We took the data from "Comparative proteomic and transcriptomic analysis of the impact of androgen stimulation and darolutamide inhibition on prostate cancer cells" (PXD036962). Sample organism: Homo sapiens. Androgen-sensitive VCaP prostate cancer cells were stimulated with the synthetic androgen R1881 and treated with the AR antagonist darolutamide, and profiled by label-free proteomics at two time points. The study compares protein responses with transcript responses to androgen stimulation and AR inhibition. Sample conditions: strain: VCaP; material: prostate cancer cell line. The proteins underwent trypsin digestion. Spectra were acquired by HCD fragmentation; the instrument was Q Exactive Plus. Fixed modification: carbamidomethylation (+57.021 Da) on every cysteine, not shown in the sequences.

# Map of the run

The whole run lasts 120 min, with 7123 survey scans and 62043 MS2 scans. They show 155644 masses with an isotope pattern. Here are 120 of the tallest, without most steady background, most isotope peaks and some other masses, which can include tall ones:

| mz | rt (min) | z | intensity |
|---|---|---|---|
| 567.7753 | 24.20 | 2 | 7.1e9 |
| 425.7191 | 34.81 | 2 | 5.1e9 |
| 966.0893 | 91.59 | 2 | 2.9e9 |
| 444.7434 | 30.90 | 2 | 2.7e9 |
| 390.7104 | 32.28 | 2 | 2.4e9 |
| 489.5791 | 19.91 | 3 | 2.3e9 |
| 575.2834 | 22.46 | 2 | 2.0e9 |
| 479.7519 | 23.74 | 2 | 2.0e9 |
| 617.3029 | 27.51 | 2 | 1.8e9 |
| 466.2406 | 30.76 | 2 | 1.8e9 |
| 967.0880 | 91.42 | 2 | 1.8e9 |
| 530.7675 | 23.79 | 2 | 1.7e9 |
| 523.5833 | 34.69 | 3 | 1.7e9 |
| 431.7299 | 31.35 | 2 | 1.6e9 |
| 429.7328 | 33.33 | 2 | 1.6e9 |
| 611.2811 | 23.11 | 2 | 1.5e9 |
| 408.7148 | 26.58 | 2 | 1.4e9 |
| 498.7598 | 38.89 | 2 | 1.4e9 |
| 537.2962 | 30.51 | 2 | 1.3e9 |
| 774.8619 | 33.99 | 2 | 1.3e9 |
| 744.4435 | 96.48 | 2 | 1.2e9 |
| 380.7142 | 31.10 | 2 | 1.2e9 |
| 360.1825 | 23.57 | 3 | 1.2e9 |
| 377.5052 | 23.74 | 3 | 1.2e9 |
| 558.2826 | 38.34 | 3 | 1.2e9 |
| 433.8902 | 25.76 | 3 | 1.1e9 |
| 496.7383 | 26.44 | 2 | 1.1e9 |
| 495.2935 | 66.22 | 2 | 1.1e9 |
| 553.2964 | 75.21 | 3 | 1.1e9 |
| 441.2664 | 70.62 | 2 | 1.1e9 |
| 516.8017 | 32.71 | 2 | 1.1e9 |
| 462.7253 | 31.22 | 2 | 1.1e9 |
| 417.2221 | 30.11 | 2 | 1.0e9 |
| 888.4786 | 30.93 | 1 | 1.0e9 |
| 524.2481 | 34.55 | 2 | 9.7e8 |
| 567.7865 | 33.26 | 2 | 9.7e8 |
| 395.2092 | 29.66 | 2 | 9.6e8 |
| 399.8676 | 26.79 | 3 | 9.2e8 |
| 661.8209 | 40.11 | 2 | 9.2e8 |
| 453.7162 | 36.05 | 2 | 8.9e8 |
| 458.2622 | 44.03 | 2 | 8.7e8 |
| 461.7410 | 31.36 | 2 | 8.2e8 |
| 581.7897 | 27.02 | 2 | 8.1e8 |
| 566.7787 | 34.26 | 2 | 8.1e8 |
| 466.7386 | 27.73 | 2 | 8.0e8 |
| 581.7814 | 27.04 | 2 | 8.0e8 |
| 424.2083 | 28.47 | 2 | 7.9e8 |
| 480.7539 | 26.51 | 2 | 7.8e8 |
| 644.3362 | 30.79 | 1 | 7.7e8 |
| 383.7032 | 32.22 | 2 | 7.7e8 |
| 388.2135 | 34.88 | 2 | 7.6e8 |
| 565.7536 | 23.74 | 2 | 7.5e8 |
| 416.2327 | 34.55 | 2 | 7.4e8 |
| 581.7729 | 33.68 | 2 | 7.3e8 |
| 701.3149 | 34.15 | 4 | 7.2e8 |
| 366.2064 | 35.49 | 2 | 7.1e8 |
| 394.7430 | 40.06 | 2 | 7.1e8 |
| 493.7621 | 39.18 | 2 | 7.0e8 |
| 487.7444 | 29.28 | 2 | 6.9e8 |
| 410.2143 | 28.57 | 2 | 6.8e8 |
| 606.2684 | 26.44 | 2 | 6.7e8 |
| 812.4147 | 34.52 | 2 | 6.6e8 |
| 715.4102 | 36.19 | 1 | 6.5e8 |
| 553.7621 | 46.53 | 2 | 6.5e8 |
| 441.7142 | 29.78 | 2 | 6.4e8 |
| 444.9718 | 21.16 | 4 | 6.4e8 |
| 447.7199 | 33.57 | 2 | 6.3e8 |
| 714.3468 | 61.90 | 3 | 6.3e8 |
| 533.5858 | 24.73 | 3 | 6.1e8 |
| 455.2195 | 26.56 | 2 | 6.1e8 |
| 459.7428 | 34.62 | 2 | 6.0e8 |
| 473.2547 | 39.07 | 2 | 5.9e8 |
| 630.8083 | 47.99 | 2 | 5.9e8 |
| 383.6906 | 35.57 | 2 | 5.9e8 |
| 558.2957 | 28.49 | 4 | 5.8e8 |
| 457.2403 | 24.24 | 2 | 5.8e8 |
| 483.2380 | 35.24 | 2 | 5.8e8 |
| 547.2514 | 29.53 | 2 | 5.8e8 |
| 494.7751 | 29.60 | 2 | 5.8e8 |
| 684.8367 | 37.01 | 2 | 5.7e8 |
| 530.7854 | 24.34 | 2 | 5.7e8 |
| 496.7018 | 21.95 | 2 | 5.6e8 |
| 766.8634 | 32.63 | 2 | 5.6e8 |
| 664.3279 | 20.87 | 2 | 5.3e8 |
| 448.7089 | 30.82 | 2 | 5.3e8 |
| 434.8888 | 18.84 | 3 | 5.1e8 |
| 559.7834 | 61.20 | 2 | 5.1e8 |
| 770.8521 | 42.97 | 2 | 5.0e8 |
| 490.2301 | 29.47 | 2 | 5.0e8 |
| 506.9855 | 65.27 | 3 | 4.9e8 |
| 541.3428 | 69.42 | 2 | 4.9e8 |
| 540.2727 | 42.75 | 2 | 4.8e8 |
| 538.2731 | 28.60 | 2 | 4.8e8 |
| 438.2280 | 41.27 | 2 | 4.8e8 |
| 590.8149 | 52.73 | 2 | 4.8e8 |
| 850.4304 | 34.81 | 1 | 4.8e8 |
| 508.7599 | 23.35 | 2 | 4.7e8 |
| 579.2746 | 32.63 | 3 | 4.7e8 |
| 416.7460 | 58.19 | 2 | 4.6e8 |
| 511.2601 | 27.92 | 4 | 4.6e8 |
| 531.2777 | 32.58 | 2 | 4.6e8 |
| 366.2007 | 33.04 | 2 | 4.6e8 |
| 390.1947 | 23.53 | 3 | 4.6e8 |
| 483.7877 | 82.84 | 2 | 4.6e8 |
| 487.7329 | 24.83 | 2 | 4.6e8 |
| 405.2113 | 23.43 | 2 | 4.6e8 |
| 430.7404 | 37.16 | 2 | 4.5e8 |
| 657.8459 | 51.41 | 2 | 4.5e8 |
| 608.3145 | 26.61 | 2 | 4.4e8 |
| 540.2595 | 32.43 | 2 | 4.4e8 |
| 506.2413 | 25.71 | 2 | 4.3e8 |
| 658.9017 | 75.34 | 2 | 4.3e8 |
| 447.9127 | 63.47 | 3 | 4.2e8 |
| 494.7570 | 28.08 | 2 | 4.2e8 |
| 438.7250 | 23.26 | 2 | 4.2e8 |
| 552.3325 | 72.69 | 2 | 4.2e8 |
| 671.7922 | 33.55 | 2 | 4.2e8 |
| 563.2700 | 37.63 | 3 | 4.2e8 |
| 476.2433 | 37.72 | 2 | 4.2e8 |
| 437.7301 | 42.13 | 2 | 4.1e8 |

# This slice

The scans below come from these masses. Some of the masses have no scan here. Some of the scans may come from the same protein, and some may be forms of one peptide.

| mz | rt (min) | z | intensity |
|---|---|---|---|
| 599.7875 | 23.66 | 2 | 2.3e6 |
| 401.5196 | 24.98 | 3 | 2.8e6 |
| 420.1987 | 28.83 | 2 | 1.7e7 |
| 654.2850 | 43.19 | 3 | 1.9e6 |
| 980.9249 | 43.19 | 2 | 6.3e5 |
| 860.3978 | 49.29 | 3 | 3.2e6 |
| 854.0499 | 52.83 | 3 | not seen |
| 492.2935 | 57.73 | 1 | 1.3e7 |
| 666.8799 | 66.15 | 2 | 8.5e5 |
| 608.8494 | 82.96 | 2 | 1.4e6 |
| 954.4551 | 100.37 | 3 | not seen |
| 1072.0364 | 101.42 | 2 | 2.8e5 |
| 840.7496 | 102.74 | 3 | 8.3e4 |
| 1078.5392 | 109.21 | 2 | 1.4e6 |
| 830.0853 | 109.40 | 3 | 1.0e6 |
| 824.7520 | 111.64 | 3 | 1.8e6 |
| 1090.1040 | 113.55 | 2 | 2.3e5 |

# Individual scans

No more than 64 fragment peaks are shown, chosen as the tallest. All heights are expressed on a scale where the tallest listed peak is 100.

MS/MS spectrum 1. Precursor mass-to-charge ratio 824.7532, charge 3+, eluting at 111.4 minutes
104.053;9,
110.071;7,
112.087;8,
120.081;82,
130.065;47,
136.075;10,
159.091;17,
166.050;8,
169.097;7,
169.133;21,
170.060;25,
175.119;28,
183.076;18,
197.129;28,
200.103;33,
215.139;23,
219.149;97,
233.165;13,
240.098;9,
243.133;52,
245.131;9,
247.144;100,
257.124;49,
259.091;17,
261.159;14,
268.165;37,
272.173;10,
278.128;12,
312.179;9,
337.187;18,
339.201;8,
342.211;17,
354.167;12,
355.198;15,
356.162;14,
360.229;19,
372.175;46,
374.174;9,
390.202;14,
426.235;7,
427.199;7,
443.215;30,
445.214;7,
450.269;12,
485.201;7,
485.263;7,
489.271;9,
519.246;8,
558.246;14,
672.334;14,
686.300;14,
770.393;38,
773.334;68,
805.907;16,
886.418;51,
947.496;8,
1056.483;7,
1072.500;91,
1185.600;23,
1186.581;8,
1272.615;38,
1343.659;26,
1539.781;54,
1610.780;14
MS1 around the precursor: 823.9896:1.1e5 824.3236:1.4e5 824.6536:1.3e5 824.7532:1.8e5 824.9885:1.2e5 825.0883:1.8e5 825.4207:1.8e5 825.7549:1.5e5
Ions assigned: y1 at 175.119 | y2 at 312.179 | y3 at 443.215 | y4 at 558.246 | y5 at 686.300 | y6 at 773.334 | y7 at 886.418 | y8 at 1072.500 | y9 at 1185.600 | y10 at 1272.615 | y11 at 1343.659 | y11 2+ at 672.334 | y13 at 1539.781 | y13 2+ at 770.393 | y14 at 1610.780 | y14 2+ at 805.907 | b2 at 247.144 | b3 at 360.229 | b4 at 489.271 | b3-H2O at 342.211 | a2 at 219.149 | int AP at 169.097 | int PV-CO at 169.133 | int PV at 197.129 | int LE-CO at 215.139 | int FL-CO at 233.165 | int LE at 243.133 | int LM at 245.131 | int EE at 259.091 | int FL at 261.159 | int APV at 268.165 | int APVA at 339.201 | int LEE-H2O at 354.167 | int PVAS at 355.198 | int ELM-H2O at 356.162 | int LEE at 372.175 | int ELM at 374.174 | int FLE at 390.202 | int ELMA at 445.214 | int LEEL at 485.263 | int FLEE at 519.246 | imm. M at 104.053 | imm. H at 110.071 | imm. R-NH3 at 112.087 | imm. F at 120.081 | imm. W at 159.091
Peptide call: VFLEELMAPVASIWLSQDMHR (prob. 0.99)

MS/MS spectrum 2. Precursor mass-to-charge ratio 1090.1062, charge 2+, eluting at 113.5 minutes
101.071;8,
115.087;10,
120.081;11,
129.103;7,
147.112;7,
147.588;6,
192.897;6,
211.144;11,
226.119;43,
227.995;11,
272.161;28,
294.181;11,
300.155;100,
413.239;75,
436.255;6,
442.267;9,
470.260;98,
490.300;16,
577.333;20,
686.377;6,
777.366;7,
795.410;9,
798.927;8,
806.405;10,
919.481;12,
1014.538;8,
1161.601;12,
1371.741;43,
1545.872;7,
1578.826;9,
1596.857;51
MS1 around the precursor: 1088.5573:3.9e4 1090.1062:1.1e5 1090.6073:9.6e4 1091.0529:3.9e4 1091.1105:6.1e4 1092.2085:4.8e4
Ions assigned: y1 at 147.112 | y2 at 294.181 | y4 at 490.300 | y5 at 577.333 | y7 at 806.405 | y8 at 919.481 | y10 at 1161.601 | y12 at 1371.741 | y12 2+ at 686.377 | y14 at 1596.857 | y14 2+ at 798.927 | b3 at 300.155 | b4 at 413.239 | b5 at 470.260 | y1-H2O at 129.103 | y14-H2O at 1578.826 | a3 at 272.161 | a5 at 442.267 | int LP at 211.144 | int PQ at 226.119 | int LPQP at 436.255 | imm. Q at 101.071 | imm. F at 120.081
Peptide call: [+27.9949]-SAILGLPQPLLELNDSPVFK (prob. 0.90)

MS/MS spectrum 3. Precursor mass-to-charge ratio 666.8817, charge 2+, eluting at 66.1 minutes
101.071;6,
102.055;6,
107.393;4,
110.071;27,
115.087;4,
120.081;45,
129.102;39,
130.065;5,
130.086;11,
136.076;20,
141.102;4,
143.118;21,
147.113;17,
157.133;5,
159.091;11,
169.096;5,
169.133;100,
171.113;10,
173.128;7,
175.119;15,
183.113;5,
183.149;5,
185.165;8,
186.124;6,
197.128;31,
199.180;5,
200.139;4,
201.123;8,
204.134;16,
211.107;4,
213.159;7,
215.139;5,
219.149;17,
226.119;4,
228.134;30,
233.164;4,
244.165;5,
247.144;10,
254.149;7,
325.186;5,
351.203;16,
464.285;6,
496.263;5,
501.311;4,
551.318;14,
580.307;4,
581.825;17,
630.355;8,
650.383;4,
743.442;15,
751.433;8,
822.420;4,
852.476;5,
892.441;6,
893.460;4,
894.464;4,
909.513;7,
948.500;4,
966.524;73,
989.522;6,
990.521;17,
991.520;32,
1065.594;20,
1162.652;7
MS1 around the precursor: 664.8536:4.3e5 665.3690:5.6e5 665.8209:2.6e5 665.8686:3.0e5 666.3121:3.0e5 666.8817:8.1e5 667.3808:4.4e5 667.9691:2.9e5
Ions assigned: y1 at 147.113 | y2 at 204.134 | y3 at 351.203 | y4 at 464.285 | y5 at 551.318 | y6 at 650.383 | y7 at 751.433 | y8 at 852.476 | y10 at 966.524 | y11 at 1065.594 | y12 at 1162.652 | y12 2+ at 581.825 | b2 at 171.113 | y1-H2O at 129.102 | y1-NH3 at 130.086 | y2-H2O at 186.124 | a2 at 143.118 | int PVG at 254.149 | imm. F at 120.081
Peptide call: AVPVGGTTVSLFGK (prob. 0.99)

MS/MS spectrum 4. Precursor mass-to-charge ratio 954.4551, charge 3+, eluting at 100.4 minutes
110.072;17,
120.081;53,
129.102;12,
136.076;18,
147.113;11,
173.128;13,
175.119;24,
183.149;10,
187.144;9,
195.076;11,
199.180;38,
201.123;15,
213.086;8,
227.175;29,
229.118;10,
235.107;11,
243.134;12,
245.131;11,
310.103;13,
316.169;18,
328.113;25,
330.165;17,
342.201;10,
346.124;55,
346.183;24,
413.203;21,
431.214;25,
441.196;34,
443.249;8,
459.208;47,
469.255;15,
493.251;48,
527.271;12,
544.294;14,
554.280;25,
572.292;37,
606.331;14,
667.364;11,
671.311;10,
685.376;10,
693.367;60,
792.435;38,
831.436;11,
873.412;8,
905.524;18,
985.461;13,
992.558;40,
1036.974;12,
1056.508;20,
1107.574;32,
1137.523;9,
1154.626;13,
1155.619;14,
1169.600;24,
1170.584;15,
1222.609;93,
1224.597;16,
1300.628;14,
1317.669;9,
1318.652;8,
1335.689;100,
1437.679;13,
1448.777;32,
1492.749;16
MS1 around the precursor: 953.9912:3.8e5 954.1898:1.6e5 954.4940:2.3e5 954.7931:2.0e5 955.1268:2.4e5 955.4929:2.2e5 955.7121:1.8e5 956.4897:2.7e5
Ions assigned: y1 at 175.119 | y3 at 469.255 | y5 at 671.311 | y8 at 985.461 | y9 at 1056.508 | y10 at 1169.600 | y11 at 1300.628 | y12 at 1437.679 | y17 2+ at 1036.974 | b2 at 227.175 | a2 at 199.180 | int MLA at 316.169 | imm. H at 110.072 | imm. F at 120.081 | imm. Y at 136.076
Peptide call: LLTNM[+15.9949]TVTNEYQHMLANSISDFFR (prob. 0.90)
Likely also present: ETDLLLDDSLVSIFGNR (2+, m/z 953.99): b3 at 346.124 | y3 at 346.183 | b4 at 459.208 | y4 at 493.251 | b5 at 572.292 | y5 at 606.331 | b6 at 685.376 | y6 at 693.367 | y7 at 792.435 | y8 at 905.524 | y10 at 1107.574 | y11 at 1222.609 | y12 at 1335.689 | y13 at 1448.777

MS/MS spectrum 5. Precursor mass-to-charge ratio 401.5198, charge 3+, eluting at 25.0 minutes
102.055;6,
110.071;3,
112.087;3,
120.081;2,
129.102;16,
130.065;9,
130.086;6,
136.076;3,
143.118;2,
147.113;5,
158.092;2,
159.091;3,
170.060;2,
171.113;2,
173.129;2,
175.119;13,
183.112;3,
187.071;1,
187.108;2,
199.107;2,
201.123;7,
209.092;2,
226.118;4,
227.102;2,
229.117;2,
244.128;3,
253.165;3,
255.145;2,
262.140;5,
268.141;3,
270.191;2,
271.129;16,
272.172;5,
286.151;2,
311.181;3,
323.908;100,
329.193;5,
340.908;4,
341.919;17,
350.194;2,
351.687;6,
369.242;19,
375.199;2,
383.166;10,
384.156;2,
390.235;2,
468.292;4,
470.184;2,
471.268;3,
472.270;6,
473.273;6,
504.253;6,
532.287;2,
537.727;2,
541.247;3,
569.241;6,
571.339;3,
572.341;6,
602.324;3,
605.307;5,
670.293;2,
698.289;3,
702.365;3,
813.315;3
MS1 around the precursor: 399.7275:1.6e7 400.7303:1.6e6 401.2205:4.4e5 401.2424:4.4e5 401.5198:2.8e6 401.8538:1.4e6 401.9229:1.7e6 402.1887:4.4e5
Ions assigned: y1 at 147.113 | y2 at 262.140 | y3 at 390.235 | b2 at 268.141 | b3 at 383.166 | b4 at 569.241 | b5 at 698.289 | b6 at 813.315 | y1-H2O at 129.102 | y1-NH3 at 130.086 | y2-H2O at 244.128 | y3-NH3 2+ at 187.108 | a5 at 670.293 | imm. E at 102.055 | imm. R-NH3 at 112.087 | imm. W at 159.091
Peptide call: [-17.0265]-QRDWEDKDK (prob. 0.90)

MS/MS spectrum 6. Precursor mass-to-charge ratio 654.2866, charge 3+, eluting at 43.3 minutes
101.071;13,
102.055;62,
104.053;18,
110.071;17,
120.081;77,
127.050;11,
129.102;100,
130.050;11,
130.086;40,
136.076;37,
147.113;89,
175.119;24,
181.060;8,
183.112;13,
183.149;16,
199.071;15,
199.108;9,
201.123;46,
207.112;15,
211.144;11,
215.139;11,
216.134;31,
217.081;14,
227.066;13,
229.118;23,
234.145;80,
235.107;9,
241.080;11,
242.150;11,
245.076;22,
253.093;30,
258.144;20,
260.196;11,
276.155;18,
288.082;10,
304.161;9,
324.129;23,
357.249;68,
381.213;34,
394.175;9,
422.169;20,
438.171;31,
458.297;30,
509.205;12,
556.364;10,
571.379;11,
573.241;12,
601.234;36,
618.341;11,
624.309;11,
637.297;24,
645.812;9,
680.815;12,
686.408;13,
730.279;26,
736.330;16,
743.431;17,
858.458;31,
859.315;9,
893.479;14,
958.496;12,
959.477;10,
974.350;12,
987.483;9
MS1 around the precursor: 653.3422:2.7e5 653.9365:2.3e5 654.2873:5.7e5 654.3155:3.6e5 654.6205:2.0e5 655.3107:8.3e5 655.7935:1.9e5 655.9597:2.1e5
Ions assigned: y1 at 147.113 | y2 at 260.196 | y3 at 357.249 | y4 at 458.297 | y5 at 571.379 | y6 at 686.408 | y7 at 743.431 | y8 at 858.458 | y12 2+ at 680.815 | b2 at 253.093 | b2 2+ at 127.050 | b3 at 324.129 | b4 at 438.171 | b5 at 601.234 | b6 at 730.279 | b7 at 859.315 | b8 at 974.350 | y1-H2O at 129.102 | y1-NH3 at 130.086 | a5 at 573.241 | int N[+0.9840]GD at 288.082 | imm. E at 102.055 | imm. H at 110.071 | imm. Y at 136.076
Peptide call: DHANYEEDEN[+0.9840]GDITPIK (prob. 0.99)

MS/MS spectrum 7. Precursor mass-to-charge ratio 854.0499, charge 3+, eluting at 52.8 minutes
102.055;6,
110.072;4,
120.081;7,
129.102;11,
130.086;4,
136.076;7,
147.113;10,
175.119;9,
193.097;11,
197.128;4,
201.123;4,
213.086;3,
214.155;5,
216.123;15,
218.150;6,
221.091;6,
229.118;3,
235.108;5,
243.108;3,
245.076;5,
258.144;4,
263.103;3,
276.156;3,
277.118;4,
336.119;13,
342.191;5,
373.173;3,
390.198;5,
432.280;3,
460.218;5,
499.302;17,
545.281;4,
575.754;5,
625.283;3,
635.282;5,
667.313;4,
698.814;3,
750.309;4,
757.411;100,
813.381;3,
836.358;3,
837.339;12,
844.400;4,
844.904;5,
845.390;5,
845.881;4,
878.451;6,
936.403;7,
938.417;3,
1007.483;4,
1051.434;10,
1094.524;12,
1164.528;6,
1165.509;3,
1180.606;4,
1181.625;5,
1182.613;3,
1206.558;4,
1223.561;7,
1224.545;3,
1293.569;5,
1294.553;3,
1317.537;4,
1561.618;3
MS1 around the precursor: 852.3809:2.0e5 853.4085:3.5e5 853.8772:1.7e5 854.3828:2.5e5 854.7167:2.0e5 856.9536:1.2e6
Ions assigned: y1 at 175.119 | y5 at 635.282 | y6 at 750.309 | y7 at 837.339 | y8 at 936.403 | y9 at 1051.434 | y10 at 1164.528 | y11 at 1293.569 | b8 at 938.417 | b12 2+ at 698.814 | b10-H2O 2+ at 575.754 | b11-H2O 2+ at 625.283 | imm. E at 102.055 | imm. H at 110.072
Peptide call: HKAEEVEDETVELDVSDEEMAR (prob. 0.90)

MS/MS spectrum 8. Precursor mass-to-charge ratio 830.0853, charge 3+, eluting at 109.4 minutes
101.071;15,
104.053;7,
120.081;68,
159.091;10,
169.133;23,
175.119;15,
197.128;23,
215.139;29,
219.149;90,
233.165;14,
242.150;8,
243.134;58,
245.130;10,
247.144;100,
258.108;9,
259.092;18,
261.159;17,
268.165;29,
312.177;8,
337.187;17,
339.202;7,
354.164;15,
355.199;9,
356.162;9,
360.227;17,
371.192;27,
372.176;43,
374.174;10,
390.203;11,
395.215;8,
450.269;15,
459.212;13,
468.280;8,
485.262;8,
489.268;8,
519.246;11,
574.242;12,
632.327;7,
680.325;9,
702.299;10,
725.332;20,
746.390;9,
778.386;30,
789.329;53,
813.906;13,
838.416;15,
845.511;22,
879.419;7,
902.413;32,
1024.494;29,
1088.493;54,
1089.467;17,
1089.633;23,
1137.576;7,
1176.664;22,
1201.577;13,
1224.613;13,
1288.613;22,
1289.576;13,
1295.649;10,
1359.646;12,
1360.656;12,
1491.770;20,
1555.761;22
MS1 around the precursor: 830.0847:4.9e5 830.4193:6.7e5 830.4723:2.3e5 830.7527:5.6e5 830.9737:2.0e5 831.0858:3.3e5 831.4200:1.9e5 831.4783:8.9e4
Against scan 1, this peptide measures about 16.00 Da heavier. Shared peaks include scan 1's b2, b3, b4, y1 and y2. Moved by the same mass: that scan's y3 to 459.212, y4 to 574.242, y5 to 702.299, y6 to 789.329, y7 to 902.413.
Ions assigned: y1 at 175.119 | y2 at 312.177 | y3 at 459.212 | y4 at 574.242 | y5 at 702.299 | y6 at 789.329 | y7 at 902.413 | y8 at 1088.493 | y9 at 1201.577 | y10 at 1288.613 | y11 at 1359.646 | y11 2+ at 680.325 | y13 at 1555.761 | y13 2+ at 778.386 | y14 2+ at 813.906 | y15 2+ at 879.419 | b2 at 247.144 | b3 at 360.227 | b4 at 489.268 | y3-CH4SO at 395.215 | y6-CH4SO at 725.332 | y7-CH4SO at 838.416 | y8-CH4SO at 1024.494 | y9-CH4SO at 1137.576 | y10-CH4SO at 1224.613 | y11-CH4SO at 1295.649 | y13-CH4SO at 1491.770 | y13-CH4SO 2+ at 746.390 | a2 at 219.149 | int PV-CO at 169.133 | int PV at 197.128 | int FL-CO at 233.165 | int LM at 245.130 | int EE at 259.092 | int FL at 261.159 | int APV at 268.165 | int APVA at 339.202 | int LEE-H2O at 354.164 | int PVAS at 355.199 | int ELM-H2O at 356.162 | int LEE at 372.176 | int ELM at 374.174 | int FLE at 390.203 | int PVASI at 468.280 | int LEEL at 485.262 | int FLEE at 519.246 | imm. Q at 101.071 | imm. M at 104.053 | imm. F at 120.081 | imm. W at 159.091 | y11 13C at 1360.656
Peptide call: VFLEELMAPVASIWLSQDM[+15.9949]HR (prob. 0.99)
Likely also present: IEQLSPFPFDLLLK (2+, m/z 830.47): b2 at 243.134 | b3 at 371.192 | y7 at 845.511 | y9 at 1089.633 | y10 at 1176.664

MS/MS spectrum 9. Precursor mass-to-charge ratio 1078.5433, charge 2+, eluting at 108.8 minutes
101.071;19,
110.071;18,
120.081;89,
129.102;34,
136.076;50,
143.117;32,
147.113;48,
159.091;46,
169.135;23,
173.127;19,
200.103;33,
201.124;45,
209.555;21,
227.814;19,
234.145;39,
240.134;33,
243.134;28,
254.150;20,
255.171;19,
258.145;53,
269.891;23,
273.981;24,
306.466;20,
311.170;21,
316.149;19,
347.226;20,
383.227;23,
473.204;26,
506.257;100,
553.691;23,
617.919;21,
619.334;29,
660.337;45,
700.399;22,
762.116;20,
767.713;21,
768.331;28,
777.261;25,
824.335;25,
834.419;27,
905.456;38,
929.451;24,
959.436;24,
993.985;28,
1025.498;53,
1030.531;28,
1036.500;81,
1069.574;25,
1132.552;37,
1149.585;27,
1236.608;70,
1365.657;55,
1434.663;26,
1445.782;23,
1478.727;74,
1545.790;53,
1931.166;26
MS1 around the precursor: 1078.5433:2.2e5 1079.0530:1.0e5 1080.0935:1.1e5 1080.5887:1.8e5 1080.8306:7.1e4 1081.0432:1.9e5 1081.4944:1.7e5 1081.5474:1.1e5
Ions assigned: y1 at 147.113 | y5 at 506.257 | y6 at 619.334 | y8 at 834.419 | y9 at 905.456 | y10 at 1036.500 | y11 at 1149.585 | y12 at 1236.608 | y13 at 1365.657 | y14 at 1478.727 | b3 at 258.145 | y1-H2O at 129.102 | y2-NH3 at 201.124 | y11-NH3 at 1132.552 | b3-H2O at 240.134 | b7-H2O at 660.337 | a2 at 143.117 | int LE at 243.134 | imm. Y at 136.076
Peptide call: GISLGSYLESLMANTISSNAK (prob. 0.90)

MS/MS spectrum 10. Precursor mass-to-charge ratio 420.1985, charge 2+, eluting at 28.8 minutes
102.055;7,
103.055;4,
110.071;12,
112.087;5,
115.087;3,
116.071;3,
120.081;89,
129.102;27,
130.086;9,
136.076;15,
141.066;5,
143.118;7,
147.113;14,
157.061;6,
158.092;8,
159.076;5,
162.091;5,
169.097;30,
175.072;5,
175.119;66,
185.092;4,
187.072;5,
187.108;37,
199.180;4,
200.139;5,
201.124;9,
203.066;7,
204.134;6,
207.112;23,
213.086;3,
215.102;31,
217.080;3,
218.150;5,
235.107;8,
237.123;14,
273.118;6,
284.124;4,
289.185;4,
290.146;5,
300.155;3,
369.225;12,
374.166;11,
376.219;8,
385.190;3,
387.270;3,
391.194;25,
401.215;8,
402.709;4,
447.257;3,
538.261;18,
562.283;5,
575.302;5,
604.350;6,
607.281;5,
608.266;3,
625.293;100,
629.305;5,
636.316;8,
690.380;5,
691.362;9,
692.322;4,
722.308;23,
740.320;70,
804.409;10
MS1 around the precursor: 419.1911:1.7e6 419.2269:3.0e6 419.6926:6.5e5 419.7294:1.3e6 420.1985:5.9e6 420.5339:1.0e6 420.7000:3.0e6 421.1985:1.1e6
Ions assigned: y1 at 175.119 | y2 at 290.146 | y3 at 391.194 | y4 at 538.261 | y5 at 625.293 | y6 at 740.320 | b2 at 215.102 | y1-NH3 at 158.092 | y2-NH3 at 273.118 | y3-NH3 at 374.166 | y5-H2O at 607.281 | y5-NH3 at 608.266 | y6-H2O at 722.308 | b3-H2O at 284.124 | a2 at 187.108 | int DS-CO at 175.072 | int DS at 203.066 | int SF-CO at 207.112 | int TD at 217.080 | int SF at 235.107 | imm. R-NH3 at 112.087 | imm. F at 120.081
Peptide call: VDSFTDR (prob. 0.99)

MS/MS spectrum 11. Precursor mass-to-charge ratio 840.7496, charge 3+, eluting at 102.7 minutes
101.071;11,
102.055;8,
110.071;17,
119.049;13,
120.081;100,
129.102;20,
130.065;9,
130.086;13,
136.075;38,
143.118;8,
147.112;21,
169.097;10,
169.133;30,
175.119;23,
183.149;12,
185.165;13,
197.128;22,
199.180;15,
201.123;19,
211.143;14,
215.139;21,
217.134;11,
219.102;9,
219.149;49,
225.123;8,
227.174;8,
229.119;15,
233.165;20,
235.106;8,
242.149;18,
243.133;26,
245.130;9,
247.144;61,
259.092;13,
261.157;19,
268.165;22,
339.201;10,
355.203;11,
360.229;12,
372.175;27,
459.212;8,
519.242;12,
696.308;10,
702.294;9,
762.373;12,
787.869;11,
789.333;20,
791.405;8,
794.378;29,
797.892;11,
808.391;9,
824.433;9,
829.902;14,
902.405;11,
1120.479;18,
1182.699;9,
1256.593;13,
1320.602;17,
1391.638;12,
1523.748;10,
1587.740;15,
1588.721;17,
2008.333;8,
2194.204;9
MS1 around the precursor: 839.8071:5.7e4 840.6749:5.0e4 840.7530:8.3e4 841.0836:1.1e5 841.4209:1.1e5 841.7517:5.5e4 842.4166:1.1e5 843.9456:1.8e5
Relative to scan 8, this peptide measures about 31.99 Da heavier. The peaks in common include scan 8's b2, b3, y1, y3, y5, y6 and y7. Shifted by that mass, divided by the ion's charge: scan 8's y8 to 1120.479, y10 to 1320.602, y11 to 1391.638, y13 to 1587.740, y13 2+ to 794.378.
Ions assigned: y1 at 175.119 | y3 at 459.212 | y5 at 702.294 | y6 at 789.333 | y7 at 902.405 | y8 at 1120.479 | y10 at 1320.602 | y11 at 1391.638 | y13 at 1587.740 | y13 2+ at 794.378 | y14 2+ at 829.902 | b2 at 247.144 | b3 at 360.229 | y10-CH4SO at 1256.593 | a2 at 219.149 | int APV at 268.165 | int APVA at 339.201 | int LEE at 372.175 | int FLEE at 519.242 | imm. Q at 101.071 | imm. E at 102.055 | imm. H at 110.071 | imm. F at 120.081
Peptide call: VFLEELMAPVASIW[+31.9898]LSQDM[+15.9949]HR (prob. 0.90)

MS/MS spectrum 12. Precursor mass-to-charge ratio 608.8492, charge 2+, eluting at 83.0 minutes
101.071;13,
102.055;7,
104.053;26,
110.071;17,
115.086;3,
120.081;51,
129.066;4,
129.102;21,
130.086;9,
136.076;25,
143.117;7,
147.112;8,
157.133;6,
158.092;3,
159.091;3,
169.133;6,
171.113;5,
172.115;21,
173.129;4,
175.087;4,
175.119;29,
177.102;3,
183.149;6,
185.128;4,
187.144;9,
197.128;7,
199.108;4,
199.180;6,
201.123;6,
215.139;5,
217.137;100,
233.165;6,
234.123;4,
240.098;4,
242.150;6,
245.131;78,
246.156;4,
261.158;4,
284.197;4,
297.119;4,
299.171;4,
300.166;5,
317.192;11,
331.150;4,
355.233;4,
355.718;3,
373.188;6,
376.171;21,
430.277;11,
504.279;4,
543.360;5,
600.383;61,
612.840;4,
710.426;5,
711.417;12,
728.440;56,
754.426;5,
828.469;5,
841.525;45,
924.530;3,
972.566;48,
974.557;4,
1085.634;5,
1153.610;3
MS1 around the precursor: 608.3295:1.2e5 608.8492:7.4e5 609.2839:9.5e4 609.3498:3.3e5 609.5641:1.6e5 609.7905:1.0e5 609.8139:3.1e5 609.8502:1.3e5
Ions assigned: y1 at 175.119 | y2 at 246.156 | y3 at 317.192 | y4 at 430.277 | y5 at 543.360 | y6 at 600.383 | y7 at 728.440 | y8 at 841.525 | y9 at 972.566 | b2 at 245.131 | b3 at 376.171 | y1-NH3 at 158.092 | y3-NH3 at 300.166 | y7-NH3 at 711.417 | a2 at 217.137 | int GL-CO at 143.117 | int IA-CO at 157.133 | int GL at 171.113 | int IA at 185.128 | int LQ at 242.150 | int GLI at 284.197 | int LQG at 299.171 | int GLIA at 355.233 | int MLQ at 373.188 | imm. Q at 101.071 | imm. M at 104.053
Peptide call: MLMLQGLIAAR (prob. 0.99)

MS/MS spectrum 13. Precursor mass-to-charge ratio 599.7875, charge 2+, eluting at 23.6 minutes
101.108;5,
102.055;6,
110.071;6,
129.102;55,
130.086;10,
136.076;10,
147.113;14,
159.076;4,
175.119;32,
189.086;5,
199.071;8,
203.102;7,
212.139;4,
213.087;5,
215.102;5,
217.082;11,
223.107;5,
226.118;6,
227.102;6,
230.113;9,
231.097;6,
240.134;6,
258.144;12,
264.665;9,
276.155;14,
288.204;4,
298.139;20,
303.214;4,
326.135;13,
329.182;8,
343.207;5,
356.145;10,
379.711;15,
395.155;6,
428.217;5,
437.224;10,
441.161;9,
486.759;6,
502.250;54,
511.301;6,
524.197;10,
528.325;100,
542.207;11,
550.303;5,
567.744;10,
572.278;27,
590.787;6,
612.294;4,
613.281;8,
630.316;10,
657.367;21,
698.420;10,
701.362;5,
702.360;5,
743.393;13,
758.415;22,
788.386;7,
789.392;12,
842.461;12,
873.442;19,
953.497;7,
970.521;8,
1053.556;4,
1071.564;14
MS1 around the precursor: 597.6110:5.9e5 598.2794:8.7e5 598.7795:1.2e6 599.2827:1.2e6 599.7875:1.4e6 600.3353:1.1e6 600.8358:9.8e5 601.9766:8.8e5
Ions assigned: y1 at 175.119 | y2 at 303.214 | y4 at 528.325 | y5 at 657.367 | y6 at 758.415 | y6 2+ at 379.711 | y7 at 873.442 | y7 2+ at 437.224 | y8 2+ at 486.759 | b3 at 326.135 | b4 at 441.161 | b5 at 542.207 | y4-NH3 at 511.301 | y7-H2O 2+ at 428.217 | b5-H2O at 524.197 | a2 at 199.071 | a3 at 298.139 | p-H2O 2+ at 590.787 | int DT-CO at 189.086 | int TE-CO at 203.102 | int TE-H2O at 213.087 | int DV at 215.102 | int DT at 217.082 | int PQ at 226.118 | int EP at 227.102 | int TE at 231.097 | imm. K at 101.108 | imm. E at 102.055
Peptide call: [-17.0265]-QDVDTEPQKR (prob. 0.99)
Likely also present: KTQVLQPEEK (2+, m/z 600.33): y1 at 147.113 | y2 at 276.155 | y4 at 502.250 | b6 at 698.420 | y6 at 743.393 | y7 at 842.461 | y8 at 970.521 | b9 at 1053.556 | y9 at 1071.564

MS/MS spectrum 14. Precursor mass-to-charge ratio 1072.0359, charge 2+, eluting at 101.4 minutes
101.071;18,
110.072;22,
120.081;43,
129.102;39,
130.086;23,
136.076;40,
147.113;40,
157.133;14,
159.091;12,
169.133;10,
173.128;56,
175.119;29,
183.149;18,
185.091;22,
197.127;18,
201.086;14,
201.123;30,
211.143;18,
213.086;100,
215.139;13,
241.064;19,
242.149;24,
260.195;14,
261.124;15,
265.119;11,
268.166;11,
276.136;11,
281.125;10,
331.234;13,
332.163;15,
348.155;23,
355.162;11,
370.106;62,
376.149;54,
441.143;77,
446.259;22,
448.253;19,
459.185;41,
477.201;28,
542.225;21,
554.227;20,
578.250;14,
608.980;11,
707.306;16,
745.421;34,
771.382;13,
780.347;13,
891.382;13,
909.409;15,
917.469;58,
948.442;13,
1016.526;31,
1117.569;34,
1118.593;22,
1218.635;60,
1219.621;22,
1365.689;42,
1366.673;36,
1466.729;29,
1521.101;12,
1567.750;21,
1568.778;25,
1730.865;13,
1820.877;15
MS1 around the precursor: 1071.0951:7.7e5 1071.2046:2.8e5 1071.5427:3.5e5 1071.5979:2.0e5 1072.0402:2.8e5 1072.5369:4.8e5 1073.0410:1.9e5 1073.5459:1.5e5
Ions assigned: y1 at 147.113 | y2 at 260.195 | y3 at 331.234 | y4 at 446.259 | y6 at 745.421 | y8 at 917.469 | y9 at 1016.526 | y10 at 1117.569 | y11 at 1218.635 | y12 at 1365.689 | y13 at 1466.729 | y15 at 1730.865 | b2 at 201.123 | y1-H2O at 129.102 | y1-NH3 at 130.086 | a2 at 173.128 | int PDY at 376.149 | imm. F at 120.081 | imm. Y at 136.076 | imm. W at 159.091
Peptide call: TVPDYTTFTTVGDWLDAIK (prob. 0.99)

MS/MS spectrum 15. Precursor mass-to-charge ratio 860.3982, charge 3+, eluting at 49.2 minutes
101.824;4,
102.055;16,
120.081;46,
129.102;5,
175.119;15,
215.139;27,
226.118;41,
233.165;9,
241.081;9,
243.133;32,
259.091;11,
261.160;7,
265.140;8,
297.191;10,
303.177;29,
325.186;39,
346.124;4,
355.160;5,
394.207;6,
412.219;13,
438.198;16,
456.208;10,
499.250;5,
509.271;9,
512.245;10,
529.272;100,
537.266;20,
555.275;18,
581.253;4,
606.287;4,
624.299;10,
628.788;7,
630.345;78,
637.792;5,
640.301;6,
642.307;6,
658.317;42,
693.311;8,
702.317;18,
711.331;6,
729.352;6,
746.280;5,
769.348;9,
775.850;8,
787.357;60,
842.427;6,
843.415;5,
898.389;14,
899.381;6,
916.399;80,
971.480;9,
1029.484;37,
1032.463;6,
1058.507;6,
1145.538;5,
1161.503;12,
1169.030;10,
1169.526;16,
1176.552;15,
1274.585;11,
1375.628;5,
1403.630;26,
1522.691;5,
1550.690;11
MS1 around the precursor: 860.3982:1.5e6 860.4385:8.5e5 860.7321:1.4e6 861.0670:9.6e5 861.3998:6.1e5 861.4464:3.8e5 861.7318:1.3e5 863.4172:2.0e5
Ions assigned: y1 at 175.119 | y2 at 303.177 | y4 at 529.272 | y4 2+ at 265.140 | y5 at 658.317 | y6 at 787.357 | y7 at 916.399 | y8 at 1029.484 | y9 at 1176.552 | y20 2+ at 1169.030 | b2 at 243.133 | b9 at 971.480 | b10 at 1058.507 | b11 at 1145.538 | b12 at 1274.585 | b12 2+ at 637.792 | b13 at 1403.630 | b13 2+ at 702.317 | b14 at 1550.690 | b14 2+ at 775.850 | y4-NH3 at 512.245 | y5-H2O at 640.301 | y6-H2O at 769.348 | y7-H2O at 898.389 | y7-NH3 at 899.381 | b12-H2O 2+ at 628.788 | b13-H2O 2+ at 693.311 | a2 at 215.139 | a13 at 1375.628 | a14 at 1522.691 | int FL-CO at 233.165 | int EE-H2O at 241.081 | int EE at 259.091 | int FL at 261.160 | int SEE at 346.124 | int PEQ at 355.160 | imm. E at 102.055 | imm. F at 120.081 | y20 2+ 13C at 1169.526
Peptide call: LESTARPSESSEEFLEEEPEQR (prob. 0.99)

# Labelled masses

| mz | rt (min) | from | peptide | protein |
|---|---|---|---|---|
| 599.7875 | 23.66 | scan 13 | [-17.0265]-QDVDTEPQKR | ZC3H13 |
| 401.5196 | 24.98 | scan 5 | [-17.0265]-QRDWEDKDK | ZC3H13 |
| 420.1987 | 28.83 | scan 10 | VDSFTDR | PPM1E |
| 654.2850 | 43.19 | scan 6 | DHANYEEDEN[+0.9840]GDITPIK | MPHOSPH6 |
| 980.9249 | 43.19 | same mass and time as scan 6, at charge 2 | DHANYEEDEN[+0.9840]GDITPIK | MPHOSPH6 |
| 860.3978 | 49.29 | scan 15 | LESTARPSESSEEFLEEEPEQR | FAM169A |
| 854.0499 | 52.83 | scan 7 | HKAEEVEDETVELDVSDEEMAR | MPHOSPH6 |
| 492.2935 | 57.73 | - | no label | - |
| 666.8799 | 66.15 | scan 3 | AVPVGGTTVSLFGK | PIK3C3 |
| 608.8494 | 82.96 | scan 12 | MLMLQGLIAAR | PI4KB |
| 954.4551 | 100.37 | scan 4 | LLTNM[+15.9949]TVTNEYQHMLANSISDFFR | ARMCX3 |
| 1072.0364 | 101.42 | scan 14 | TVPDYTTFTTVGDWLDAIK | EPHB3 |
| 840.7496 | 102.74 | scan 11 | VFLEELMAPVASIW[+31.9898]LSQDM[+15.9949]HR | XPO5 |
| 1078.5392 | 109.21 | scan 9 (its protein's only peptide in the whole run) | GISLGSYLESLMANTISSNAK | PRELID3A (rests on one peptide) |
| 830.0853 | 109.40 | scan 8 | VFLEELMAPVASIWLSQDM[+15.9949]HR | XPO5 |
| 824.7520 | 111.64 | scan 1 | VFLEELMAPVASIWLSQDMHR | XPO5 |
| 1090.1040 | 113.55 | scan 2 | [+27.9949]-SAILGLPQPLLELNDSPVFK | XPO5 |

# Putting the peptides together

- Scans 1, 2, 8 and 11: 2 peptides of Exportin-5 (XPO5, Q9HAV4). These scans cover residues 667-687 and 811-830 of its 1204 residues.
- Scans 5 and 13: 2 peptides of Zinc finger CCCH domain-containing protein 13 (ZC3H13, Q5T200). These scans cover residues 94-103 and 787-795 of its 1668 residues.
- Scans 6 and 7: 2 peptides of M-phase phosphoprotein 6 (MPHOSPH6, Q99547). These scans cover residues 95-116 and 134-150 of its 160 residues.